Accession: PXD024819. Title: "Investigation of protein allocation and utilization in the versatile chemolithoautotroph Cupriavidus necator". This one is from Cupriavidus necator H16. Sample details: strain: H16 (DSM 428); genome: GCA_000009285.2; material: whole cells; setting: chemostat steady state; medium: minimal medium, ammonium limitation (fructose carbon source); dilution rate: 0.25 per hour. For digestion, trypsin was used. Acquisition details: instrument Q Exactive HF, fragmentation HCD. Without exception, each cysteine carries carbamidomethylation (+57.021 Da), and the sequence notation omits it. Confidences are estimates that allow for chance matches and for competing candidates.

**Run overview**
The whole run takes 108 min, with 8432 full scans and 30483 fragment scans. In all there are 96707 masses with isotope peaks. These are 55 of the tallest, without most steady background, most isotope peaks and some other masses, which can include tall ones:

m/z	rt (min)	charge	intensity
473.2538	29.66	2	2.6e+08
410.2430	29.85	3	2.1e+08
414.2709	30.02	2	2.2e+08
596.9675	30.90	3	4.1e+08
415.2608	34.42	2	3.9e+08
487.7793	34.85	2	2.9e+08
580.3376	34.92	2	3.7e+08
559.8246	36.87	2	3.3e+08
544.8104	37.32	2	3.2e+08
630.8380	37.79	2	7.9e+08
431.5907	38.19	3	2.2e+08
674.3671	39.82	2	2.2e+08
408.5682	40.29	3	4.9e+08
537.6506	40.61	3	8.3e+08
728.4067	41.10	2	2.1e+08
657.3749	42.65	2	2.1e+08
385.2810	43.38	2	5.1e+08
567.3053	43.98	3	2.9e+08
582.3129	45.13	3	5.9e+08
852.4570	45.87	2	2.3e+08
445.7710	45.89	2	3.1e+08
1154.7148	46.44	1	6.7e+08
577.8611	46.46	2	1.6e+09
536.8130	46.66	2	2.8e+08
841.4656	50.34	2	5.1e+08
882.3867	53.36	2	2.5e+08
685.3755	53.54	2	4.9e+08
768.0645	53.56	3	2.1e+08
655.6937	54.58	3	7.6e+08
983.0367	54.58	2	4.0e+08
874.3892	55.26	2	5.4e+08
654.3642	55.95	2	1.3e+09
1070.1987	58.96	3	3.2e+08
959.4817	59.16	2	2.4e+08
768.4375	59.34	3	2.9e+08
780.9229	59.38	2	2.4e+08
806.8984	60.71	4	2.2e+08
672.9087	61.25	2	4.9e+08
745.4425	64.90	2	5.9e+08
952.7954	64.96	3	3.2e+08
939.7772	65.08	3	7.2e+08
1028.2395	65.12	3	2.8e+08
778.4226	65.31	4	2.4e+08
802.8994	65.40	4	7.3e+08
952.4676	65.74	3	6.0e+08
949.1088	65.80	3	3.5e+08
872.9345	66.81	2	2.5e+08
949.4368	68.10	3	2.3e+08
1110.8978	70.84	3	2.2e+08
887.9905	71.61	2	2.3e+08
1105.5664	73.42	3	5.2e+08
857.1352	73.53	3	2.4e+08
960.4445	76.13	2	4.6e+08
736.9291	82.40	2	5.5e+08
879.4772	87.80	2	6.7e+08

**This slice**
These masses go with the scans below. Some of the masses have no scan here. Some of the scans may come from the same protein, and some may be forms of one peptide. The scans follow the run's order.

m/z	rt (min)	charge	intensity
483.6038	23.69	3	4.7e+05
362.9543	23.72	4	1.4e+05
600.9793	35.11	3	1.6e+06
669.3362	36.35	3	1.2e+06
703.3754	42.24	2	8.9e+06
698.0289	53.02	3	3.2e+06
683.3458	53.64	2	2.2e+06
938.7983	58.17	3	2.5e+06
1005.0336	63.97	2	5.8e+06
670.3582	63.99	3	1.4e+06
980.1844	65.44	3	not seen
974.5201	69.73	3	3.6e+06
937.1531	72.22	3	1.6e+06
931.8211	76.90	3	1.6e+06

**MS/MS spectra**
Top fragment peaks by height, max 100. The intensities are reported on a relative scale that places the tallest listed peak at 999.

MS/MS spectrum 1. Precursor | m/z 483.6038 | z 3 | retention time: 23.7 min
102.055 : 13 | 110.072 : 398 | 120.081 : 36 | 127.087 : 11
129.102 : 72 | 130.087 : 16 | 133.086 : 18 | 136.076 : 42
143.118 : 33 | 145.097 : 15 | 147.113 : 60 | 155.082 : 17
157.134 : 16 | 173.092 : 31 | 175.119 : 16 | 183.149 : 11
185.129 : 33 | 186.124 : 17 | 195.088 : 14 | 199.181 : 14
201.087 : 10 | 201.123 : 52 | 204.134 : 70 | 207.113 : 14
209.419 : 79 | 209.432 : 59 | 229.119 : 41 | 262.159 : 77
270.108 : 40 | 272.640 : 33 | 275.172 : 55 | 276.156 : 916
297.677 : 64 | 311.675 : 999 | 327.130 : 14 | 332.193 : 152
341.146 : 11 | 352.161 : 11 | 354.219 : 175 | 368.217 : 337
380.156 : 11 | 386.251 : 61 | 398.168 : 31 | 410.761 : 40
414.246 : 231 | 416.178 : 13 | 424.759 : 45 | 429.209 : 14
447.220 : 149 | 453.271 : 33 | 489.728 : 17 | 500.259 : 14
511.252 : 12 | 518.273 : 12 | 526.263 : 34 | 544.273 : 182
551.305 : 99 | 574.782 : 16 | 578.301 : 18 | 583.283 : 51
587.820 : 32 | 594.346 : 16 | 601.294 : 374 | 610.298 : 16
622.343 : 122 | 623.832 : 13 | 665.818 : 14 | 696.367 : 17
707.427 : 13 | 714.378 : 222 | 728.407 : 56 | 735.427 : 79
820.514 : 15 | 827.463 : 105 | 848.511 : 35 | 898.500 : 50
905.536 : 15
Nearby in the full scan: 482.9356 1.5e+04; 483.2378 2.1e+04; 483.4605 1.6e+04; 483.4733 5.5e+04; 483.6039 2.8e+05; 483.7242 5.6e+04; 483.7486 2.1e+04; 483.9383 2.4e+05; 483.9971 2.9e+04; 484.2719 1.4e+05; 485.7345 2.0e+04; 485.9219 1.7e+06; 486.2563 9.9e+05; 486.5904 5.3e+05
Annotation: [(110.072, "Imm-H"), (127.087, "int(GP-CO)"), (129.102, "y1-H2O"), (130.087, "y1-NH3"), (147.113, "y1"), (155.082, "int(GP)"), (157.134, "int(AL-CO)"), (185.129, "int(AL)"), (186.124, "y2-H2O"), (201.123, "int(SI)"), (204.134, "y2"), (270.108, "int(GPN[Deamidated])"), (272.640, "y6^2"), (275.172, "y3"), (276.156, "b5^2"), (311.675, "b6^2"), (327.130, "int(GPN[Deamidated]G)"), (332.193, "y4"), (341.146, "int(PN[Deamidated]GA)"), (368.217, "b7^2"), (386.251, "a4"), (398.168, "int(PN[Deamidated]GAG)"), (414.246, "b4"), (424.759, "b8^2"), (447.220, "y5"), (453.271, "b9^2"), (544.273, "y6"), (551.305, "b5"), (587.820, "b12^2"), (594.346, "a6"), (601.294, "y7"), (622.343, "b6"), (707.427, "a7"), (714.378, "y8"), (735.427, "b7"), (820.514, "a8"), (827.463, "y9"), (848.511, "b8"), (898.500, "y10"), (905.536, "b9")]
Assignment: RGSIHALIGPN[Deamidated]GAGK
Assignment confidence: 99%
Could also be: none

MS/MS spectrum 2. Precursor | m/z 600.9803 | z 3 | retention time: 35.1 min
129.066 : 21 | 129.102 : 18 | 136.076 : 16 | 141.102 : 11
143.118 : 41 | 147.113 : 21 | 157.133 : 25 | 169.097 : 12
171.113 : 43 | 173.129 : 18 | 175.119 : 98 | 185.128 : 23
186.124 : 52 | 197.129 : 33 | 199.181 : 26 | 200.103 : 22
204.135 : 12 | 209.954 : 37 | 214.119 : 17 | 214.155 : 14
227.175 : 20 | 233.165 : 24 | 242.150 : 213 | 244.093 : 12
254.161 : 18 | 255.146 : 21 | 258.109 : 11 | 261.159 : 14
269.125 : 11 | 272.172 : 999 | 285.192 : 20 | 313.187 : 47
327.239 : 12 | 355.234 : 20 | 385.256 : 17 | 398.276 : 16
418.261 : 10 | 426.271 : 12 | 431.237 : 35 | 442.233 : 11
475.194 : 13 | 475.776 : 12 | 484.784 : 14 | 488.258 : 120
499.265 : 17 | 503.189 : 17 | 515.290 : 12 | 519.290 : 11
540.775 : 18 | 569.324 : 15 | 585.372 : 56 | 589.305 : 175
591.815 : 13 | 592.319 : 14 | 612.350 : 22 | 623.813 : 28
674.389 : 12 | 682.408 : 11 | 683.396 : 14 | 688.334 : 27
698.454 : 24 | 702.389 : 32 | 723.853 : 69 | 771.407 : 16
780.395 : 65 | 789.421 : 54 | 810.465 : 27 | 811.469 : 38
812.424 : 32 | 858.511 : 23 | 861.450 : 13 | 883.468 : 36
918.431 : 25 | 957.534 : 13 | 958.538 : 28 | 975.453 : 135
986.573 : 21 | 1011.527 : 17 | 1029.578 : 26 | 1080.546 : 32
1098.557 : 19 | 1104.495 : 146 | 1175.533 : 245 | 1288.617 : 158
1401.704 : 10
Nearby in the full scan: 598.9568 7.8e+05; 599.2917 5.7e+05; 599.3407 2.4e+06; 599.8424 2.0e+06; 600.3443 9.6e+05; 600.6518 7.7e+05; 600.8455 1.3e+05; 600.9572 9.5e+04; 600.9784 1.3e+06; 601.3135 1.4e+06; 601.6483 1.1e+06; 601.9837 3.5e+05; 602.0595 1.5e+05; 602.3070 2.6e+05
Annotation: [(129.066, "b2"), (136.076, "Imm-Y"), (175.119, "y1"), (214.155, "a3"), (242.150, "b3"), (254.161, "y2-H2O"), (255.146, "y2-NH3"), (258.109, "int(AEG)"), (272.172, "y2"), (327.239, "a4"), (355.234, "b4"), (398.276, "a5"), (426.271, "b5"), (623.813, "y11^2"), (688.334, "y12^2"), (723.853, "y13^2"), (780.395, "y14^2")]
Assignment: GAILAEGPYAEVSRDPR
Assignment confidence: 90%
Could also be: none

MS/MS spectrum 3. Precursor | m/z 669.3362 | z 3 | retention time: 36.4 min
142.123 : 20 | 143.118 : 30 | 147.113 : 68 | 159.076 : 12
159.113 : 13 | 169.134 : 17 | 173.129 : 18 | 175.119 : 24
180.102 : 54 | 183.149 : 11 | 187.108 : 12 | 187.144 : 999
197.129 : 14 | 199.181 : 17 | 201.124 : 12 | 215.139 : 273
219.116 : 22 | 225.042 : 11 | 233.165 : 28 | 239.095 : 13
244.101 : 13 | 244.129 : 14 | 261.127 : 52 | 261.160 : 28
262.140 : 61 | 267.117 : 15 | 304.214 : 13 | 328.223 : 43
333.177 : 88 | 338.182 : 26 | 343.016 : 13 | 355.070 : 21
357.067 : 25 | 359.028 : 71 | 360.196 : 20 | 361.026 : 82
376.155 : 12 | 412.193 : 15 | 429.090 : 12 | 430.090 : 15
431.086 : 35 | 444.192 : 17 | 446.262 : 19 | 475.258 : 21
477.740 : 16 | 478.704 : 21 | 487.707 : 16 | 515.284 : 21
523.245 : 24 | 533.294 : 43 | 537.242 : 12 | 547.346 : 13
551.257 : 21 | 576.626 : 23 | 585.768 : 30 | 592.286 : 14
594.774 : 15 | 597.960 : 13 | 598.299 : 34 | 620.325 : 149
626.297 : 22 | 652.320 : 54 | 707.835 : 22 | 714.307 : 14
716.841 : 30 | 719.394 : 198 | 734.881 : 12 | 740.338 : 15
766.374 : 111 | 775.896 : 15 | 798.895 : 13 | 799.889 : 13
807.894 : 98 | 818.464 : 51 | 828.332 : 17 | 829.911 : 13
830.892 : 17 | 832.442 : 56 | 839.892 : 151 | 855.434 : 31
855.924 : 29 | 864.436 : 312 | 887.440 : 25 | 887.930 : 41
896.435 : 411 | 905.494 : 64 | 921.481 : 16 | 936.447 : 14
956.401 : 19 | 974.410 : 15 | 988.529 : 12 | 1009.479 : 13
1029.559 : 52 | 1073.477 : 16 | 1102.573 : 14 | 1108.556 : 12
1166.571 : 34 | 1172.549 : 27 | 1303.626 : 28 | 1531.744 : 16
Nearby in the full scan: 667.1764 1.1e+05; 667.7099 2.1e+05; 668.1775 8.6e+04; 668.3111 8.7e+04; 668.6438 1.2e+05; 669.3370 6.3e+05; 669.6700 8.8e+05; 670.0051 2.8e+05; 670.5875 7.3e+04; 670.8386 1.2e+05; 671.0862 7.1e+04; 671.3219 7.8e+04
Annotation: [(147.113, "y1"), (159.113, "int(SV-CO)"), (173.129, "int(SI-CO)"), (187.108, "int(SV)"), (187.144, "a2"), (197.129, "b2-H2O"), (201.124, "int(SI)"), (215.139, "b2"), (244.129, "y2-H2O"), (261.127, "int(LM[Oxidation])"), (262.140, "y2"), (328.223, "b3"), (333.177, "y3"), (360.196, "y7^2"), (376.155, "int(M[Oxidation]VE)"), (446.262, "y4"), (475.258, "b4"), (477.740, "b8^2"), (515.284, "y5-H2O"), (533.294, "y5"), (551.257, "b9^2"), (585.768, "b10-H2O^2"), (594.774, "b10^2"), (597.960, "y16^3"), (620.325, "y6"), (652.320, "y12^2"), (707.835, "y13-H2O^2"), (716.841, "y13^2"), (719.394, "y7"), (766.374, "y14^2"), (807.894, "y15-CH4SO^2"), (818.464, "y8"), (830.892, "y15-H2O^2"), (839.892, "y15^2"), (864.436, "y16-CH4SO^2"), (887.930, "y16-NH3^2"), (896.435, "y16^2"), (905.494, "y9"), (988.529, "y10-CH4SO"), (1102.573, "y11-CH4SO"), (1166.571, "y11"), (1303.626, "y12"), (1531.744, "y14")]
Assignment: TILM[Oxidation]VEHNM[Oxidation]SVVSSIADK
Assignment confidence: 99%
Could also be: none

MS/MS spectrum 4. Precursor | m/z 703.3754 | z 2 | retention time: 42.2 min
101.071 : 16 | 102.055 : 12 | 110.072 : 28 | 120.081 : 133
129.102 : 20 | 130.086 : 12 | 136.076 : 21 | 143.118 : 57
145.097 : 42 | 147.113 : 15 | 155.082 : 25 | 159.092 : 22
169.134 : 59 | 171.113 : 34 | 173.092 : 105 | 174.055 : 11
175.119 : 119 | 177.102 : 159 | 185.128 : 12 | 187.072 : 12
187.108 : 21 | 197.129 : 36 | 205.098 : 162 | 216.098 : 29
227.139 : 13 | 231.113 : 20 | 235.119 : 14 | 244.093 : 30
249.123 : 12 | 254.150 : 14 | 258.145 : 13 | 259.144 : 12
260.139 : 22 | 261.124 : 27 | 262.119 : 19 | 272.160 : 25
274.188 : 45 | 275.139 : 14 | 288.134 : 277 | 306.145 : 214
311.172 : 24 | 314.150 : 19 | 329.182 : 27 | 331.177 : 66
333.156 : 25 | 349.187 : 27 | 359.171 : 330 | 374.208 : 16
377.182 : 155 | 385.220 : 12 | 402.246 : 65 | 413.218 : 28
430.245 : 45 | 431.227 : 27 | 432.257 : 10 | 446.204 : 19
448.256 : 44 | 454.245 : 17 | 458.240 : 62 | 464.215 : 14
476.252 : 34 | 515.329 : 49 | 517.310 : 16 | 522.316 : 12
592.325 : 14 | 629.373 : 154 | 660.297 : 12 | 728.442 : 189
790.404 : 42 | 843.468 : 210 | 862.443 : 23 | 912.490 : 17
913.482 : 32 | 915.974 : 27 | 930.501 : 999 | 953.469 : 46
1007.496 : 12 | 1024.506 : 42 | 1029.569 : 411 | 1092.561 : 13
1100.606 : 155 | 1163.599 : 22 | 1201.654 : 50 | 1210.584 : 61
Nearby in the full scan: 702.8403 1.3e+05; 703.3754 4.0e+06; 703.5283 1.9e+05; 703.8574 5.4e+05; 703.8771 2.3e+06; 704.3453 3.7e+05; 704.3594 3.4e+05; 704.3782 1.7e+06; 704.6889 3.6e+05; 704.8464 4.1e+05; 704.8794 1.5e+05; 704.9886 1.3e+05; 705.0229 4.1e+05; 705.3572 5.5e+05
Annotation: [(101.071, "Imm-Q"), (120.081, "Imm-F"), (143.118, "int(AV-CO)"), (145.097, "int(TA-CO)"), (155.082, "int(TA-H2O)"), (171.113, "int(AV)"), (173.092, "int(TA)"), (175.119, "y1"), (177.102, "a2"), (187.108, "int(VS)"), (205.098, "b2"), (231.113, "int(FT-H2O)"), (249.123, "int(FT)"), (254.150, "int(TAV-H2O)"), (258.145, "int(AVS)"), (272.160, "int(TAV)"), (274.188, "y2"), (288.134, "b3-H2O"), (306.145, "b3"), (349.187, "a4"), (359.171, "b4-H2O"), (377.182, "b4"), (385.220, "y3-NH3"), (402.246, "y3"), (448.256, "a5"), (458.240, "b5-H2O"), (476.252, "b5"), (515.329, "y4"), (592.325, "y11-H2O^2"), (629.373, "y5"), (660.297, "b7-H2O"), (728.442, "y6"), (843.468, "y7"), (912.490, "y8-H2O"), (913.482, "y8-NH3"), (930.501, "y8"), (1029.569, "y9"), (1100.606, "y10"), (1201.654, "y11")]
Assignment: GFTAVSDVNLQVR
Assignment confidence: 99%
Could also be: none

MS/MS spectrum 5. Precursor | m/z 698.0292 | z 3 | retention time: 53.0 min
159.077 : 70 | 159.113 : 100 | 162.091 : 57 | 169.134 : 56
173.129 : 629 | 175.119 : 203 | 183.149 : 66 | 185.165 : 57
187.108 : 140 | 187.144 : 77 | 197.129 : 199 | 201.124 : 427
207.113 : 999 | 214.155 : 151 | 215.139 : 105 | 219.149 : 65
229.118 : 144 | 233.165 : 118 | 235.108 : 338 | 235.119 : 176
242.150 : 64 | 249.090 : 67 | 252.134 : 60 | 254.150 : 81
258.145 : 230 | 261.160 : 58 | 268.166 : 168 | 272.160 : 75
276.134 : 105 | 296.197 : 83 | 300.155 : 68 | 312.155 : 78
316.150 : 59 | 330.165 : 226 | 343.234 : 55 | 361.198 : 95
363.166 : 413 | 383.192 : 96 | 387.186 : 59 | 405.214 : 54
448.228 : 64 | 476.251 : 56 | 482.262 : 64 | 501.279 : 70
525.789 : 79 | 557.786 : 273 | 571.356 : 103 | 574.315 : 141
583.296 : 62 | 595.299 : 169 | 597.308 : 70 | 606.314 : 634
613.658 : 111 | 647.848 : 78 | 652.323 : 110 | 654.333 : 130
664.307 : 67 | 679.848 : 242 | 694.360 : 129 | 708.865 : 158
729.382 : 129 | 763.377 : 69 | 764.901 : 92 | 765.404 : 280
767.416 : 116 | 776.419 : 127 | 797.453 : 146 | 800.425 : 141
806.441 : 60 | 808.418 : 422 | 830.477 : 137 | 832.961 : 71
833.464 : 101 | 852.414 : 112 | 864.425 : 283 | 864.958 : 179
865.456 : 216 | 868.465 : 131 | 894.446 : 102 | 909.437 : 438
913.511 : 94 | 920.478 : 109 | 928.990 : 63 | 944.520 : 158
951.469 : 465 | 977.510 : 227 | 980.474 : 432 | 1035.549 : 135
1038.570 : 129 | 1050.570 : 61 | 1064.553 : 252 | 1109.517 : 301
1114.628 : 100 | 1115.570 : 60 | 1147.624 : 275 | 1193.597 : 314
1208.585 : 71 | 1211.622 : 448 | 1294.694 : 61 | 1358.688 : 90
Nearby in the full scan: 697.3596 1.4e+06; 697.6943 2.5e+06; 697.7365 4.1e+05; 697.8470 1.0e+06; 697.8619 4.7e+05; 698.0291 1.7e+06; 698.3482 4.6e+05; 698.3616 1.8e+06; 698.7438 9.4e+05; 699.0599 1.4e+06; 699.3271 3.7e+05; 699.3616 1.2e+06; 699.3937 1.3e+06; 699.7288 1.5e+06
Annotation: [(175.119, "y1"), (207.113, "a2"), (235.108, "b2"), (254.150, "int(ISA-H2O)"), (258.145, "int(SAV)"), (272.160, "int(ISA)"), (363.166, "b3"), (405.214, "int(SAVF)"), (476.251, "b4"), (557.786, "b10^2"), (574.315, "y10-CH4SO^2"), (597.308, "y10-H2O^2"), (606.314, "y10^2"), (647.848, "y11-CH4SO^2"), (664.307, "y5"), (679.848, "y11^2"), (729.382, "y12^2"), (763.377, "y6"), (764.901, "y13^2"), (765.404, "y13^2 13C"), (776.419, "y14-CH4SO^2"), (800.425, "y7-CH4SO"), (808.418, "y14^2"), (832.961, "y15-CH4SO^2"), (833.464, "y15-CH4SO^2 13C"), (864.425, "y7"), (864.958, "y15^2"), (865.456, "y15^2 13C"), (913.511, "y8-CH4SO"), (920.478, "y16-NH3^2"), (928.990, "y16^2"), (977.510, "b9"), (1050.570, "y9-CH4SO"), (1147.624, "y10-CH4SO"), (1211.622, "y10"), (1294.694, "y11-CH4SO"), (1358.688, "y11")]
Assignment: SFQISAVFPHLTVM[Oxidation]ENVR as its M+1 isotope
Assignment confidence: 99%
Could also be: none

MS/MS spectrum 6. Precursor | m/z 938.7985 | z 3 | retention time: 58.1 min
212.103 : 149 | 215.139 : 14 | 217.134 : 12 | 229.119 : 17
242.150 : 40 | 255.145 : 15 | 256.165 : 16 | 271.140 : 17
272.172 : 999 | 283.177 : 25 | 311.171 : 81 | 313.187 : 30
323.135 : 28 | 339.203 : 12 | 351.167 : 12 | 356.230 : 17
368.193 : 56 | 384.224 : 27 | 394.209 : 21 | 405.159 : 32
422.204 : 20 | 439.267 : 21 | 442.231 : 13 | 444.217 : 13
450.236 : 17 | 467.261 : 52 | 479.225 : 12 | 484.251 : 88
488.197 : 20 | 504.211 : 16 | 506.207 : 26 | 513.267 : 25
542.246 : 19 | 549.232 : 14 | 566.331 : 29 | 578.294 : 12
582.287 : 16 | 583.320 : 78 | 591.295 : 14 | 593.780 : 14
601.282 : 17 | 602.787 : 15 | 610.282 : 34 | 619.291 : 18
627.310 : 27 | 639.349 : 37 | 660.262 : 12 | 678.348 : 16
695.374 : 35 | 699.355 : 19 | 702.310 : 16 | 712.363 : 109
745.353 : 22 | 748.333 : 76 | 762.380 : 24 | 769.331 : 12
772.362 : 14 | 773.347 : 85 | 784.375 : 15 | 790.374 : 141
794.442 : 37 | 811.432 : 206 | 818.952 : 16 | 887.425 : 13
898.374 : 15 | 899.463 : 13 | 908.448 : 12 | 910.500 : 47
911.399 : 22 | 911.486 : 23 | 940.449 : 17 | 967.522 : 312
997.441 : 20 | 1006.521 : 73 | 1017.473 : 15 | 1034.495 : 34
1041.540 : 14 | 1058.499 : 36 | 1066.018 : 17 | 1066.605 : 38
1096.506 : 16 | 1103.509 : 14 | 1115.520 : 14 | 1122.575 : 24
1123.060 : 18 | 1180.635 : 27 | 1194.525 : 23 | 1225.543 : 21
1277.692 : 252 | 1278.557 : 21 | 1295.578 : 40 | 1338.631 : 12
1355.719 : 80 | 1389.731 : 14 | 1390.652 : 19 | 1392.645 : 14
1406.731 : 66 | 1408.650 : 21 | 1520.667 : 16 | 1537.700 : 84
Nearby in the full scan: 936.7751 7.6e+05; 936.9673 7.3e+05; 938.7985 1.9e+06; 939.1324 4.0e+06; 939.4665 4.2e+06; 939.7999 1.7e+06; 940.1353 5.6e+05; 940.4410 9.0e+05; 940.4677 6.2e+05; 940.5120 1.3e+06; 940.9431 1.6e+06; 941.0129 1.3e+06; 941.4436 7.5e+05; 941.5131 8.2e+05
Annotation: [(212.103, "int(PN)"), (215.139, "int(TI)"), (229.119, "int(VE)"), (242.150, "b3"), (255.145, "y2-NH3"), (256.165, "int(IAA)"), (271.140, "int(NVG)"), (272.172, "y2"), (311.171, "int(PNV)"), (313.187, "b4"), (356.230, "a5"), (368.193, "int(PNVG)"), (384.224, "b5"), (405.159, "int(PFC)"), (467.261, "int(PNVGV)"), (484.251, "y4"), (504.211, "int(ENYP)"), (506.207, "int(PFCT)"), (513.267, "b6"), (566.331, "int(PNVGVV)"), (583.320, "y5"), (610.282, "b7-NH3"), (619.291, "int(PFCTI)"), (627.310, "b7"), (639.349, "y12^2"), (712.363, "y6"), (748.333, "int(PFCTIE)"), (762.380, "a8"), (772.362, "b8-H2O"), (773.347, "b8-NH3"), (790.374, "b8"), (811.432, "y7"), (887.425, "b9"), (910.500, "y8"), (967.522, "y9"), (1017.473, "b10-NH3"), (1034.495, "b10"), (1180.635, "y11"), (1194.525, "b11"), (1277.692, "y12"), (1278.557, "b12-NH3"), (1295.578, "b12"), (1390.652, "b13-H2O"), (1406.731, "y13"), (1408.650, "b13"), (1520.667, "b14-NH3"), (1537.700, "b14")]
Assignment: AGIAAENYPFCTIEPNVGVVEVPDPR
Assignment confidence: 99%
Could also be: none

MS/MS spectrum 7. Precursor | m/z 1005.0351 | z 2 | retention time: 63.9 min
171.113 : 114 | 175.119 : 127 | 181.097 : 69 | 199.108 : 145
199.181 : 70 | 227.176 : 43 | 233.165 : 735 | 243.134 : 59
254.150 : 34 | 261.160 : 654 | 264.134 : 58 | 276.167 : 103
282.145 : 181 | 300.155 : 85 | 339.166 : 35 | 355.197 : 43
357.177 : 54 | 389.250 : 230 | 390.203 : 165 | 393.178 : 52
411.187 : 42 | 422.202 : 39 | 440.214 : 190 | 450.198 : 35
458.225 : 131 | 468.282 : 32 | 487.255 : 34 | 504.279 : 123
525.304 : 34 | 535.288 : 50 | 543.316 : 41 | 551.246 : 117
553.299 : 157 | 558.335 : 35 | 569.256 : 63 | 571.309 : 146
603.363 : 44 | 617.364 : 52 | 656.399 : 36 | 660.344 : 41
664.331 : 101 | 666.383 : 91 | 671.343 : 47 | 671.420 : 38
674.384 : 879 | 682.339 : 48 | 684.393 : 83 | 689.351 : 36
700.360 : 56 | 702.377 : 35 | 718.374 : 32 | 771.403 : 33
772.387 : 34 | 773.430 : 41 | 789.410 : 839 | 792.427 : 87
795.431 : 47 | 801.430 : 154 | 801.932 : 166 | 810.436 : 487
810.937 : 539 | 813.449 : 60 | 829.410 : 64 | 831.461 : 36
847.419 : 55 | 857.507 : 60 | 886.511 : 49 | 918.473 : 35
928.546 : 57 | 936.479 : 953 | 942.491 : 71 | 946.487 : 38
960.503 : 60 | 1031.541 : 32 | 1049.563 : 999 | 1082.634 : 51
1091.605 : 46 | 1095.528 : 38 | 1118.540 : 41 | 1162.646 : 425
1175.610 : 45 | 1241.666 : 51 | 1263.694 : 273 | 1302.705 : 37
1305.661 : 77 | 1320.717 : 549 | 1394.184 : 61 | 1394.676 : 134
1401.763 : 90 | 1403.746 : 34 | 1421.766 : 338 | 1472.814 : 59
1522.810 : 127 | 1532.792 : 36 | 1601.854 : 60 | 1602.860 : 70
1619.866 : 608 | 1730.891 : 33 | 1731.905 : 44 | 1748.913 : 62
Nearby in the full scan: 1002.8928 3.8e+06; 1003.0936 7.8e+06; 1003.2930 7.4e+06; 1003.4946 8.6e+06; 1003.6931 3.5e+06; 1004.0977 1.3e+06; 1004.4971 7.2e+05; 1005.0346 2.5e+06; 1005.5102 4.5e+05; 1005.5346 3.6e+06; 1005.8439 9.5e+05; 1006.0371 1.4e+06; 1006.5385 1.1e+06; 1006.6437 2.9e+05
Annotation: [(171.113, "int(GI)"), (175.119, "y1"), (181.097, "int(PT-H2O)"), (199.108, "int(PT)"), (199.181, "int(IL-CO)"), (227.176, "int(IL)"), (233.165, "a2"), (243.134, "int(LE)"), (261.160, "b2"), (276.167, "y2"), (282.145, "int(PTT-H2O)"), (300.155, "int(PTT)"), (357.177, "int(PTTG)"), (389.250, "y3"), (390.203, "b3"), (458.225, "int(PTTGT)"), (487.255, "b4"), (504.279, "y4"), (571.309, "int(PTTGTI)"), (617.364, "y5"), (671.343, "b6-H2O"), (674.384, "y6"), (689.351, "b6"), (702.377, "y13-H2O^2"), (771.403, "y7-H2O"), (772.387, "y7-NH3"), (789.410, "y7"), (801.430, "y15-H2O^2"), (801.932, "y15-H2O^2 13C"), (810.436, "y15^2"), (810.937, "y15^2 13C"), (829.410, "b8-H2O"), (847.419, "b8"), (918.473, "y8-H2O"), (936.479, "y8"), (942.491, "b9-H2O"), (960.503, "b9"), (1049.563, "y9"), (1162.646, "y10"), (1263.694, "y11"), (1302.705, "y12-H2O"), (1320.717, "y12"), (1403.746, "y13-H2O"), (1421.766, "y13"), (1522.810, "y14"), (1601.854, "y15-H2O"), (1602.860, "y15-H2O 13C"), (1619.866, "y15"), (1730.891, "y16-H2O"), (1731.905, "y16-H2O 13C"), (1748.913, "y16")]
Assignment: FLEPTTGTILFN[Deamidated]GIDITR
Assignment confidence: 99%
Could also be: none

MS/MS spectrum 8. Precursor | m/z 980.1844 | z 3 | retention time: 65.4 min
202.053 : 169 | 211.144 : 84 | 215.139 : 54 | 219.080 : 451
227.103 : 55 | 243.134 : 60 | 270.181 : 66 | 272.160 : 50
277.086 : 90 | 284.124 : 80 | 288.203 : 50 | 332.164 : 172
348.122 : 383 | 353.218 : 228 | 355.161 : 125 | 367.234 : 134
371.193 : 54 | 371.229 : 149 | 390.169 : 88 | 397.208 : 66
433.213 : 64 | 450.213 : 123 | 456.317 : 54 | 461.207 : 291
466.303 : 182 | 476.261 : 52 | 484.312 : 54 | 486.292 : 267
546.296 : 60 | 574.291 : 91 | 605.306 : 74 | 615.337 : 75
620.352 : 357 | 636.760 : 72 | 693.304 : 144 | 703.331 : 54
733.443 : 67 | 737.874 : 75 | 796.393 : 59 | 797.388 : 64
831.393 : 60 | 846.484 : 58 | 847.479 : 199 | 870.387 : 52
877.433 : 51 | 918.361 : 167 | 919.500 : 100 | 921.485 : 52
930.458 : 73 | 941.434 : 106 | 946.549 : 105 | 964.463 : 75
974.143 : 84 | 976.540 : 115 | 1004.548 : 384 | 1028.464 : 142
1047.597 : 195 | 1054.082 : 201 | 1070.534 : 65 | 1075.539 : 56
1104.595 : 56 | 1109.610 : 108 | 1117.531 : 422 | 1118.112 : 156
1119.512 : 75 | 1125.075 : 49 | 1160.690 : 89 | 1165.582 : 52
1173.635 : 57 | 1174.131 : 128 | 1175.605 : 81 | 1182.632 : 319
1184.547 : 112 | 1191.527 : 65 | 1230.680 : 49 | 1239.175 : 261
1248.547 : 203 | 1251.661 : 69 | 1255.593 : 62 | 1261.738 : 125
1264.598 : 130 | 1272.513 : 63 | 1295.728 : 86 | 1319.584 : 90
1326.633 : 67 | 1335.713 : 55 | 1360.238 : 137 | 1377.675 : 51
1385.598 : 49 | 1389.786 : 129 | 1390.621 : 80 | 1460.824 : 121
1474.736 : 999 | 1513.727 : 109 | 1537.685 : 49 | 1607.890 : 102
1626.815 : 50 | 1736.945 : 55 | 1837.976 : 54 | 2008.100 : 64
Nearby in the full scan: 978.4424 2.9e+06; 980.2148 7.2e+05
Annotation: [(211.144, "int(LP)"), (215.139, "int(LT)"), (219.080, "b2"), (243.134, "int(EL)"), (270.181, "int(VGL)"), (272.160, "int(GLT)"), (277.086, "int(M[Oxidation]E)"), (284.124, "b3-CH4SO"), (348.122, "b3"), (371.193, "int(LEQ)"), (371.229, "int(VGLT)"), (390.169, "int(M[Oxidation]EL)"), (397.208, "b4-CH4SO"), (433.213, "a4"), (461.207, "b4"), (546.296, "a5"), (574.291, "b5"), (620.352, "y5"), (703.331, "b6"), (733.443, "y6"), (831.393, "b7"), (847.479, "y7"), (919.500, "y16^2"), (930.458, "b8"), (946.549, "y8"), (1004.548, "y18^2"), (1047.597, "y9"), (1054.082, "y19^2"), (1118.112, "y20^2"), (1160.690, "y10"), (1173.635, "y21-H2O^2"), (1174.131, "y21-H2O^2 13C"), (1182.632, "y21^2"), (1239.175, "y22^2"), (1261.738, "y11"), (1295.728, "y23^2"), (1360.238, "y24^2"), (1389.786, "y12"), (1460.824, "y13"), (1607.890, "y14"), (1736.945, "y15"), (1837.976, "y16"), (2008.100, "y18")]
Assignment: AM[Oxidation]ELLEQVGLTEFAQTLTVNLPYGRK as its M+1 isotope
Assignment confidence: 99%
Could also be: none

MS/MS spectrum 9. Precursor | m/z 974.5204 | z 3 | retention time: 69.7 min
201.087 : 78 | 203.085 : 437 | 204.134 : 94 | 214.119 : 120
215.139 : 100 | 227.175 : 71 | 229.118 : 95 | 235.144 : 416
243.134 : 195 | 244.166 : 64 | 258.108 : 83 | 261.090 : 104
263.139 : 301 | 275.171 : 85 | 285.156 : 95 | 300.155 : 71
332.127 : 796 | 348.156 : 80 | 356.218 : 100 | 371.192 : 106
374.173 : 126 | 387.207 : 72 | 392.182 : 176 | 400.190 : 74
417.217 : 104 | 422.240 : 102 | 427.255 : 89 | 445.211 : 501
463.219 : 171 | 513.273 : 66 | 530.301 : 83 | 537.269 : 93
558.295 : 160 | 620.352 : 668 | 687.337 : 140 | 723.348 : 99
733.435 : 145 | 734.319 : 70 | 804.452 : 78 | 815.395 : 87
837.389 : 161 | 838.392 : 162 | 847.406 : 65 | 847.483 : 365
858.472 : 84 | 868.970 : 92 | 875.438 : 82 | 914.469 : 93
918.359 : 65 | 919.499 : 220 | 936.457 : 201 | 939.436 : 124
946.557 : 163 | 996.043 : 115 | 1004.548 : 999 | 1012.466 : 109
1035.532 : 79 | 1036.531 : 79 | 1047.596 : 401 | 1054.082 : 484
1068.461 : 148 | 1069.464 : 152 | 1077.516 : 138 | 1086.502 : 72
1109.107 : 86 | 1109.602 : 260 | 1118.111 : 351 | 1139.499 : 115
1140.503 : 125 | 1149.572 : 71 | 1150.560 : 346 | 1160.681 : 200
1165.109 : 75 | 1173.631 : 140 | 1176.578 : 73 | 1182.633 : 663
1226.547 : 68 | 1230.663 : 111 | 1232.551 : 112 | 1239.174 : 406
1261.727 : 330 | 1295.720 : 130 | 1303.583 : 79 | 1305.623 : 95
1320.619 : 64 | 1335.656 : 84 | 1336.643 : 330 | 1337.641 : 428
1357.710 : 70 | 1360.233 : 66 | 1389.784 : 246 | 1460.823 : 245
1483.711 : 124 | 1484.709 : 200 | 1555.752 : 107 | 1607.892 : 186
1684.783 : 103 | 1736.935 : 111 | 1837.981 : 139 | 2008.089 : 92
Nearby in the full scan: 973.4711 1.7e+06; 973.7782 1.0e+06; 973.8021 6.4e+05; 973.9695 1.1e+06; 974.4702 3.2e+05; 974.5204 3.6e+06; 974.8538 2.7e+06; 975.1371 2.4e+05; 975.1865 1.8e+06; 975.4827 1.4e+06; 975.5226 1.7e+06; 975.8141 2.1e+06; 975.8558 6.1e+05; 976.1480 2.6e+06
Annotation: [(203.085, "b2"), (214.119, "int(VN)"), (215.139, "int(LT)"), (227.175, "int(LL)"), (243.134, "int(EL)"), (258.108, "int(EQ)"), (261.090, "int(ME)"), (285.156, "int(QVG)"), (332.127, "b3"), (348.156, "int(EFA)"), (356.218, "int(ELL)"), (371.192, "int(LEQ)"), (374.173, "int(MEL)"), (417.217, "a4"), (445.211, "b4"), (530.301, "a5"), (558.295, "b5"), (620.352, "y5"), (687.337, "b6"), (733.435, "y6"), (804.452, "y14^2"), (815.395, "b7"), (847.483, "y7"), (868.970, "y15^2"), (914.469, "b8"), (919.499, "y16^2"), (996.043, "y18-NH3^2"), (1004.548, "y18^2"), (1047.596, "y9"), (1054.082, "y19^2"), (1109.107, "y20-H2O^2"), (1109.602, "y20-NH3^2"), (1118.111, "y20^2"), (1160.681, "y10"), (1173.631, "y21-H2O^2"), (1182.633, "y21^2"), (1230.663, "y22-NH3^2"), (1239.174, "y22^2"), (1261.727, "y11"), (1295.720, "y23^2"), (1360.233, "y24^2"), (1389.784, "y12"), (1460.823, "y13"), (1607.892, "y14"), (1736.935, "y15"), (1837.981, "y16"), (2008.089, "y18")]
Assignment: AMELLEQVGLTEFAQTLTVNLPYGRK
Assignment confidence: 99%
Could also be: none

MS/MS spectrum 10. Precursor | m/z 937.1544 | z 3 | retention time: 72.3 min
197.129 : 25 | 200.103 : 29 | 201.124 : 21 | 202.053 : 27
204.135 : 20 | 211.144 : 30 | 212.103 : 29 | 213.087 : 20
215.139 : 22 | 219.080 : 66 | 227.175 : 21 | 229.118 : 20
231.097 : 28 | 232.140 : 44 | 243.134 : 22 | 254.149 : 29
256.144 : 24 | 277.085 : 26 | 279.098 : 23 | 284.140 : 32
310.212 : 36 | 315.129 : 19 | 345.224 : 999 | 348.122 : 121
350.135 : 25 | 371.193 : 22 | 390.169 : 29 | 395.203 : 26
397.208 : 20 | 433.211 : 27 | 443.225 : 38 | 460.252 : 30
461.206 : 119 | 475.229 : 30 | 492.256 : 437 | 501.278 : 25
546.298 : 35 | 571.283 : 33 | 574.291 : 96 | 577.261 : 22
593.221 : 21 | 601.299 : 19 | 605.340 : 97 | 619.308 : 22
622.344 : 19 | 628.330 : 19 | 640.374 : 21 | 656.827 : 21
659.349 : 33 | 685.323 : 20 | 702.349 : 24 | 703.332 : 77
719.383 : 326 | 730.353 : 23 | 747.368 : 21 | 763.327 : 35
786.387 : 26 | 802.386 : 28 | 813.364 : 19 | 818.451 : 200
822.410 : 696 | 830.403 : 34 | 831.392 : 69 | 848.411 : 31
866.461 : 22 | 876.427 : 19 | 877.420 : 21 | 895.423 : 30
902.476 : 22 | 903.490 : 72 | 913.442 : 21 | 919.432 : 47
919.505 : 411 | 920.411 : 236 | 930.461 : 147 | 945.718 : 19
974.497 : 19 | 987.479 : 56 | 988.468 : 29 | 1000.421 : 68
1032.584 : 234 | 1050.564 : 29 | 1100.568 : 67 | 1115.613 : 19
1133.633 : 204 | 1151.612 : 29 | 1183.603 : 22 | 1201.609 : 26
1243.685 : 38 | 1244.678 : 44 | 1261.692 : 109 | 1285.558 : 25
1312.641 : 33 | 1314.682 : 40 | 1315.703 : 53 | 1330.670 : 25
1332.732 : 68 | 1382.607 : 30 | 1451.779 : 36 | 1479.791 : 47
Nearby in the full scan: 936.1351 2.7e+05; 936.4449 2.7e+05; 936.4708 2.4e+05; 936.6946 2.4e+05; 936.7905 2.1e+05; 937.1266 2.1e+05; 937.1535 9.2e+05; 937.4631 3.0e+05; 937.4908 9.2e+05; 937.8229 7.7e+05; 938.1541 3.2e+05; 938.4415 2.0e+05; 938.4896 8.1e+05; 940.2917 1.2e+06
Annotation: [(197.129, "int(LT-H2O)"), (200.103, "int(AQ)"), (201.124, "int(TV)"), (211.144, "int(LP)"), (213.087, "int(TE-H2O)"), (215.139, "int(LT)"), (219.080, "b2"), (227.175, "int(LL)"), (231.097, "int(TE)"), (232.140, "y2"), (243.134, "int(EL)"), (277.085, "int(M[Oxidation]E)"), (348.122, "b3"), (371.193, "int(LEQ)"), (390.169, "int(M[Oxidation]EL)"), (395.203, "y3"), (397.208, "b4-CH4SO"), (433.211, "a4"), (460.252, "y8^2"), (461.206, "b4"), (475.229, "y4-NH3"), (492.256, "y4"), (546.298, "a5"), (574.291, "b5"), (605.340, "y5"), (622.344, "y11-H2O^2"), (685.323, "b6-H2O"), (703.332, "b6"), (719.383, "y6"), (818.451, "y7"), (831.392, "b7"), (866.461, "b8-CH4SO"), (902.476, "y8-NH3"), (913.442, "b8-NH3"), (919.505, "y8"), (930.461, "b8"), (987.479, "b9"), (1032.584, "y9"), (1100.568, "b10"), (1115.613, "y10-H2O"), (1133.633, "y10"), (1183.603, "b11-H2O"), (1201.609, "b11"), (1243.685, "y11-H2O"), (1244.678, "y11-H2O 13C"), (1261.692, "y11"), (1312.641, "b12-H2O"), (1315.703, "y12-NH3"), (1332.732, "y12"), (1479.791, "y13")]
Assignment: AM[Oxidation]ELLEQVGLTEFAQTLTVNLPYGR
Assignment confidence: 99%
Could also be: none

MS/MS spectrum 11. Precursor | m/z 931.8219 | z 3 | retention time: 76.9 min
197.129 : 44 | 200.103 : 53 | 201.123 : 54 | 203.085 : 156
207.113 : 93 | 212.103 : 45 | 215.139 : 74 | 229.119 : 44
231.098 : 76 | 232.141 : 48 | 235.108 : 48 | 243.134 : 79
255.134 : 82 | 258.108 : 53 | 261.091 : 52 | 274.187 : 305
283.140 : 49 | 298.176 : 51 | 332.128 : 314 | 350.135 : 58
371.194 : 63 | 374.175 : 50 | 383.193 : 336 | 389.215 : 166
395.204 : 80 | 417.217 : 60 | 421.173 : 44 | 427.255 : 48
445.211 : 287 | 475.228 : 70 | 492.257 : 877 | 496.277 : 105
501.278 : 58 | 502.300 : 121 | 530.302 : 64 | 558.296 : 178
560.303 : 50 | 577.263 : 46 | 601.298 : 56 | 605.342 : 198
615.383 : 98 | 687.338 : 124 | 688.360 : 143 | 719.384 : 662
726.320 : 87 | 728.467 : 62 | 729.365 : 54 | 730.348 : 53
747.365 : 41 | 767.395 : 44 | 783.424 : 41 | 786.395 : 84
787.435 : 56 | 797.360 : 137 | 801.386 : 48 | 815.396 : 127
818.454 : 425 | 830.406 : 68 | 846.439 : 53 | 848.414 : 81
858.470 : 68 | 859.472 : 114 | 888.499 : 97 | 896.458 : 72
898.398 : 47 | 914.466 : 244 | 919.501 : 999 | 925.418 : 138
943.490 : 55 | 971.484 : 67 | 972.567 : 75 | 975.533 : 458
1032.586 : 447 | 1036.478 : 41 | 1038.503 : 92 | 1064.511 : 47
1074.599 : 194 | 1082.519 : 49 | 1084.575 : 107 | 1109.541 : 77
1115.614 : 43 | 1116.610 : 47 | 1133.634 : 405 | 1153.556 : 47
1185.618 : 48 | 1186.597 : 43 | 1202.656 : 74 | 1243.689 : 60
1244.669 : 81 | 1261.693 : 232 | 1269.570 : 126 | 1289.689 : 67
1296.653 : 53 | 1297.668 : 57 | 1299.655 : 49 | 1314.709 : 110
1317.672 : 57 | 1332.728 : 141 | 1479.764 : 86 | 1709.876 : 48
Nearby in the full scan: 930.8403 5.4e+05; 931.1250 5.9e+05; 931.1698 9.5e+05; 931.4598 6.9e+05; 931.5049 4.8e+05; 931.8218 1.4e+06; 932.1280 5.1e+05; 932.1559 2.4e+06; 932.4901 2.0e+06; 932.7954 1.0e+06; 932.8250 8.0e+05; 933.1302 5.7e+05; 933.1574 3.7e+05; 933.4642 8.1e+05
Relative to scan 10, this peptide measures about 16.00 Da lighter. Recurring here: that scan's y5, y6, y7, y8, y9, y10, y11 and y12. Moved by the same mass: scan 10's b2 to 203.085, b3 to 332.128, b4 to 445.211, b5 to 558.296, b6 to 687.338.
Annotation: [(197.129, "int(LT-H2O)"), (200.103, "int(AQ)"), (201.123, "int(TV)"), (203.085, "b2"), (215.139, "int(LT)"), (231.098, "int(TE)"), (232.141, "y2"), (243.134, "int(EL)"), (258.108, "int(EQ)"), (261.091, "int(ME)"), (332.128, "b3"), (371.194, "int(LEQ)"), (374.175, "int(MEL)"), (395.204, "y3"), (417.217, "a4"), (445.211, "b4"), (475.228, "y4-NH3"), (492.257, "y4"), (530.302, "a5"), (558.296, "b5"), (605.342, "y5"), (687.338, "b6"), (719.384, "y6"), (815.396, "b7"), (818.454, "y7"), (846.439, "y15-H2O^2"), (896.458, "b8-H2O"), (914.466, "b8"), (919.501, "y8"), (943.490, "a9"), (971.484, "b9"), (1032.586, "y9"), (1084.575, "b10"), (1115.614, "y10-H2O"), (1116.610, "y10-NH3"), (1133.634, "y10"), (1185.618, "b11"), (1243.689, "y11-H2O"), (1244.669, "y11-NH3"), (1261.693, "y11"), (1296.653, "b12-H2O"), (1297.668, "b12-H2O 13C"), (1314.709, "y12-H2O"), (1332.728, "y12"), (1709.876, "y15")]
Assignment: AMELLEQVGLTEFAQTLTVNLPYGR
Assignment confidence: 99%
Could also be: none
Likely also present: SFTSAEQFLAAYDASQVSCLILDVR (3+, m/z 931.13): b2 235.108, y2 274.187, y3 389.215, y4 502.300, y5 615.383, y6 728.467, y7 888.499, b8 898.398, y8 975.533, y9 1074.599, b10 1082.519, b11 1153.556, y10 1202.656, y11 1289.689

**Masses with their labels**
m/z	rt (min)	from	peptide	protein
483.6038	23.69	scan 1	RGSIHALIGPN[Deamidated]GAGK	ABC transporter ATP-binding protein (Q0K5K2)
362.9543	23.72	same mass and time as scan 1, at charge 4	RGSIHALIGPN[Deamidated]GAGK	ABC transporter ATP-binding protein (Q0K5K2)
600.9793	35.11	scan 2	GAILAEGPYAEVSRDPR	ABC transporter ATP-binding protein (Q0K5K2)
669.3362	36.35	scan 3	TILM[Oxidation]VEHNM[Oxidation]SVVSSIADK	ABC transporter ATP-binding protein (Q0K5K2)
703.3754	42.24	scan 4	GFTAVSDVNLQVR	ABC transporter ATP-binding protein (Q0K5K2)
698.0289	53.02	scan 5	SFQISAVFPHLTVM[Oxidation]ENVR as its M+1 isotope	ABC transporter ATP-binding protein (Q0K5K2)
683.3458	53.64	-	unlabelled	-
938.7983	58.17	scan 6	AGIAAENYPFCTIEPNVGVVEVPDPR	ychF
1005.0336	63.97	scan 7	FLEPTTGTILFN[Deamidated]GIDITR	ABC transporter ATP-binding protein (Q0K5K2)
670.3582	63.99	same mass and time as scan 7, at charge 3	FLEPTTGTILFN[Deamidated]GIDITR	ABC transporter ATP-binding protein (Q0K5K2)
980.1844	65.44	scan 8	AM[Oxidation]ELLEQVGLTEFAQTLTVNLPYGRK as its M+1 isotope	ABC transporter ATP-binding protein (Q0K5K2)
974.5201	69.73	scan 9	AMELLEQVGLTEFAQTLTVNLPYGRK	ABC transporter ATP-binding protein (Q0K5K2)
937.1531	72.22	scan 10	AM[Oxidation]ELLEQVGLTEFAQTLTVNLPYGR	ABC transporter ATP-binding protein (Q0K5K2)
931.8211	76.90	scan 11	AMELLEQVGLTEFAQTLTVNLPYGR	ABC transporter ATP-binding protein (Q0K5K2)

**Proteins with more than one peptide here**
- Scans 1, 2, 3, 4, 5, 7, 8, 9, 10 and 11: 8 peptides of ABC transporter ATP-binding protein (H16_A3662, Q0K5K2). These scans cover residues 19-46, 56-73, 87-104, 131-156, 201-218 and 225-241 of its 258 residues.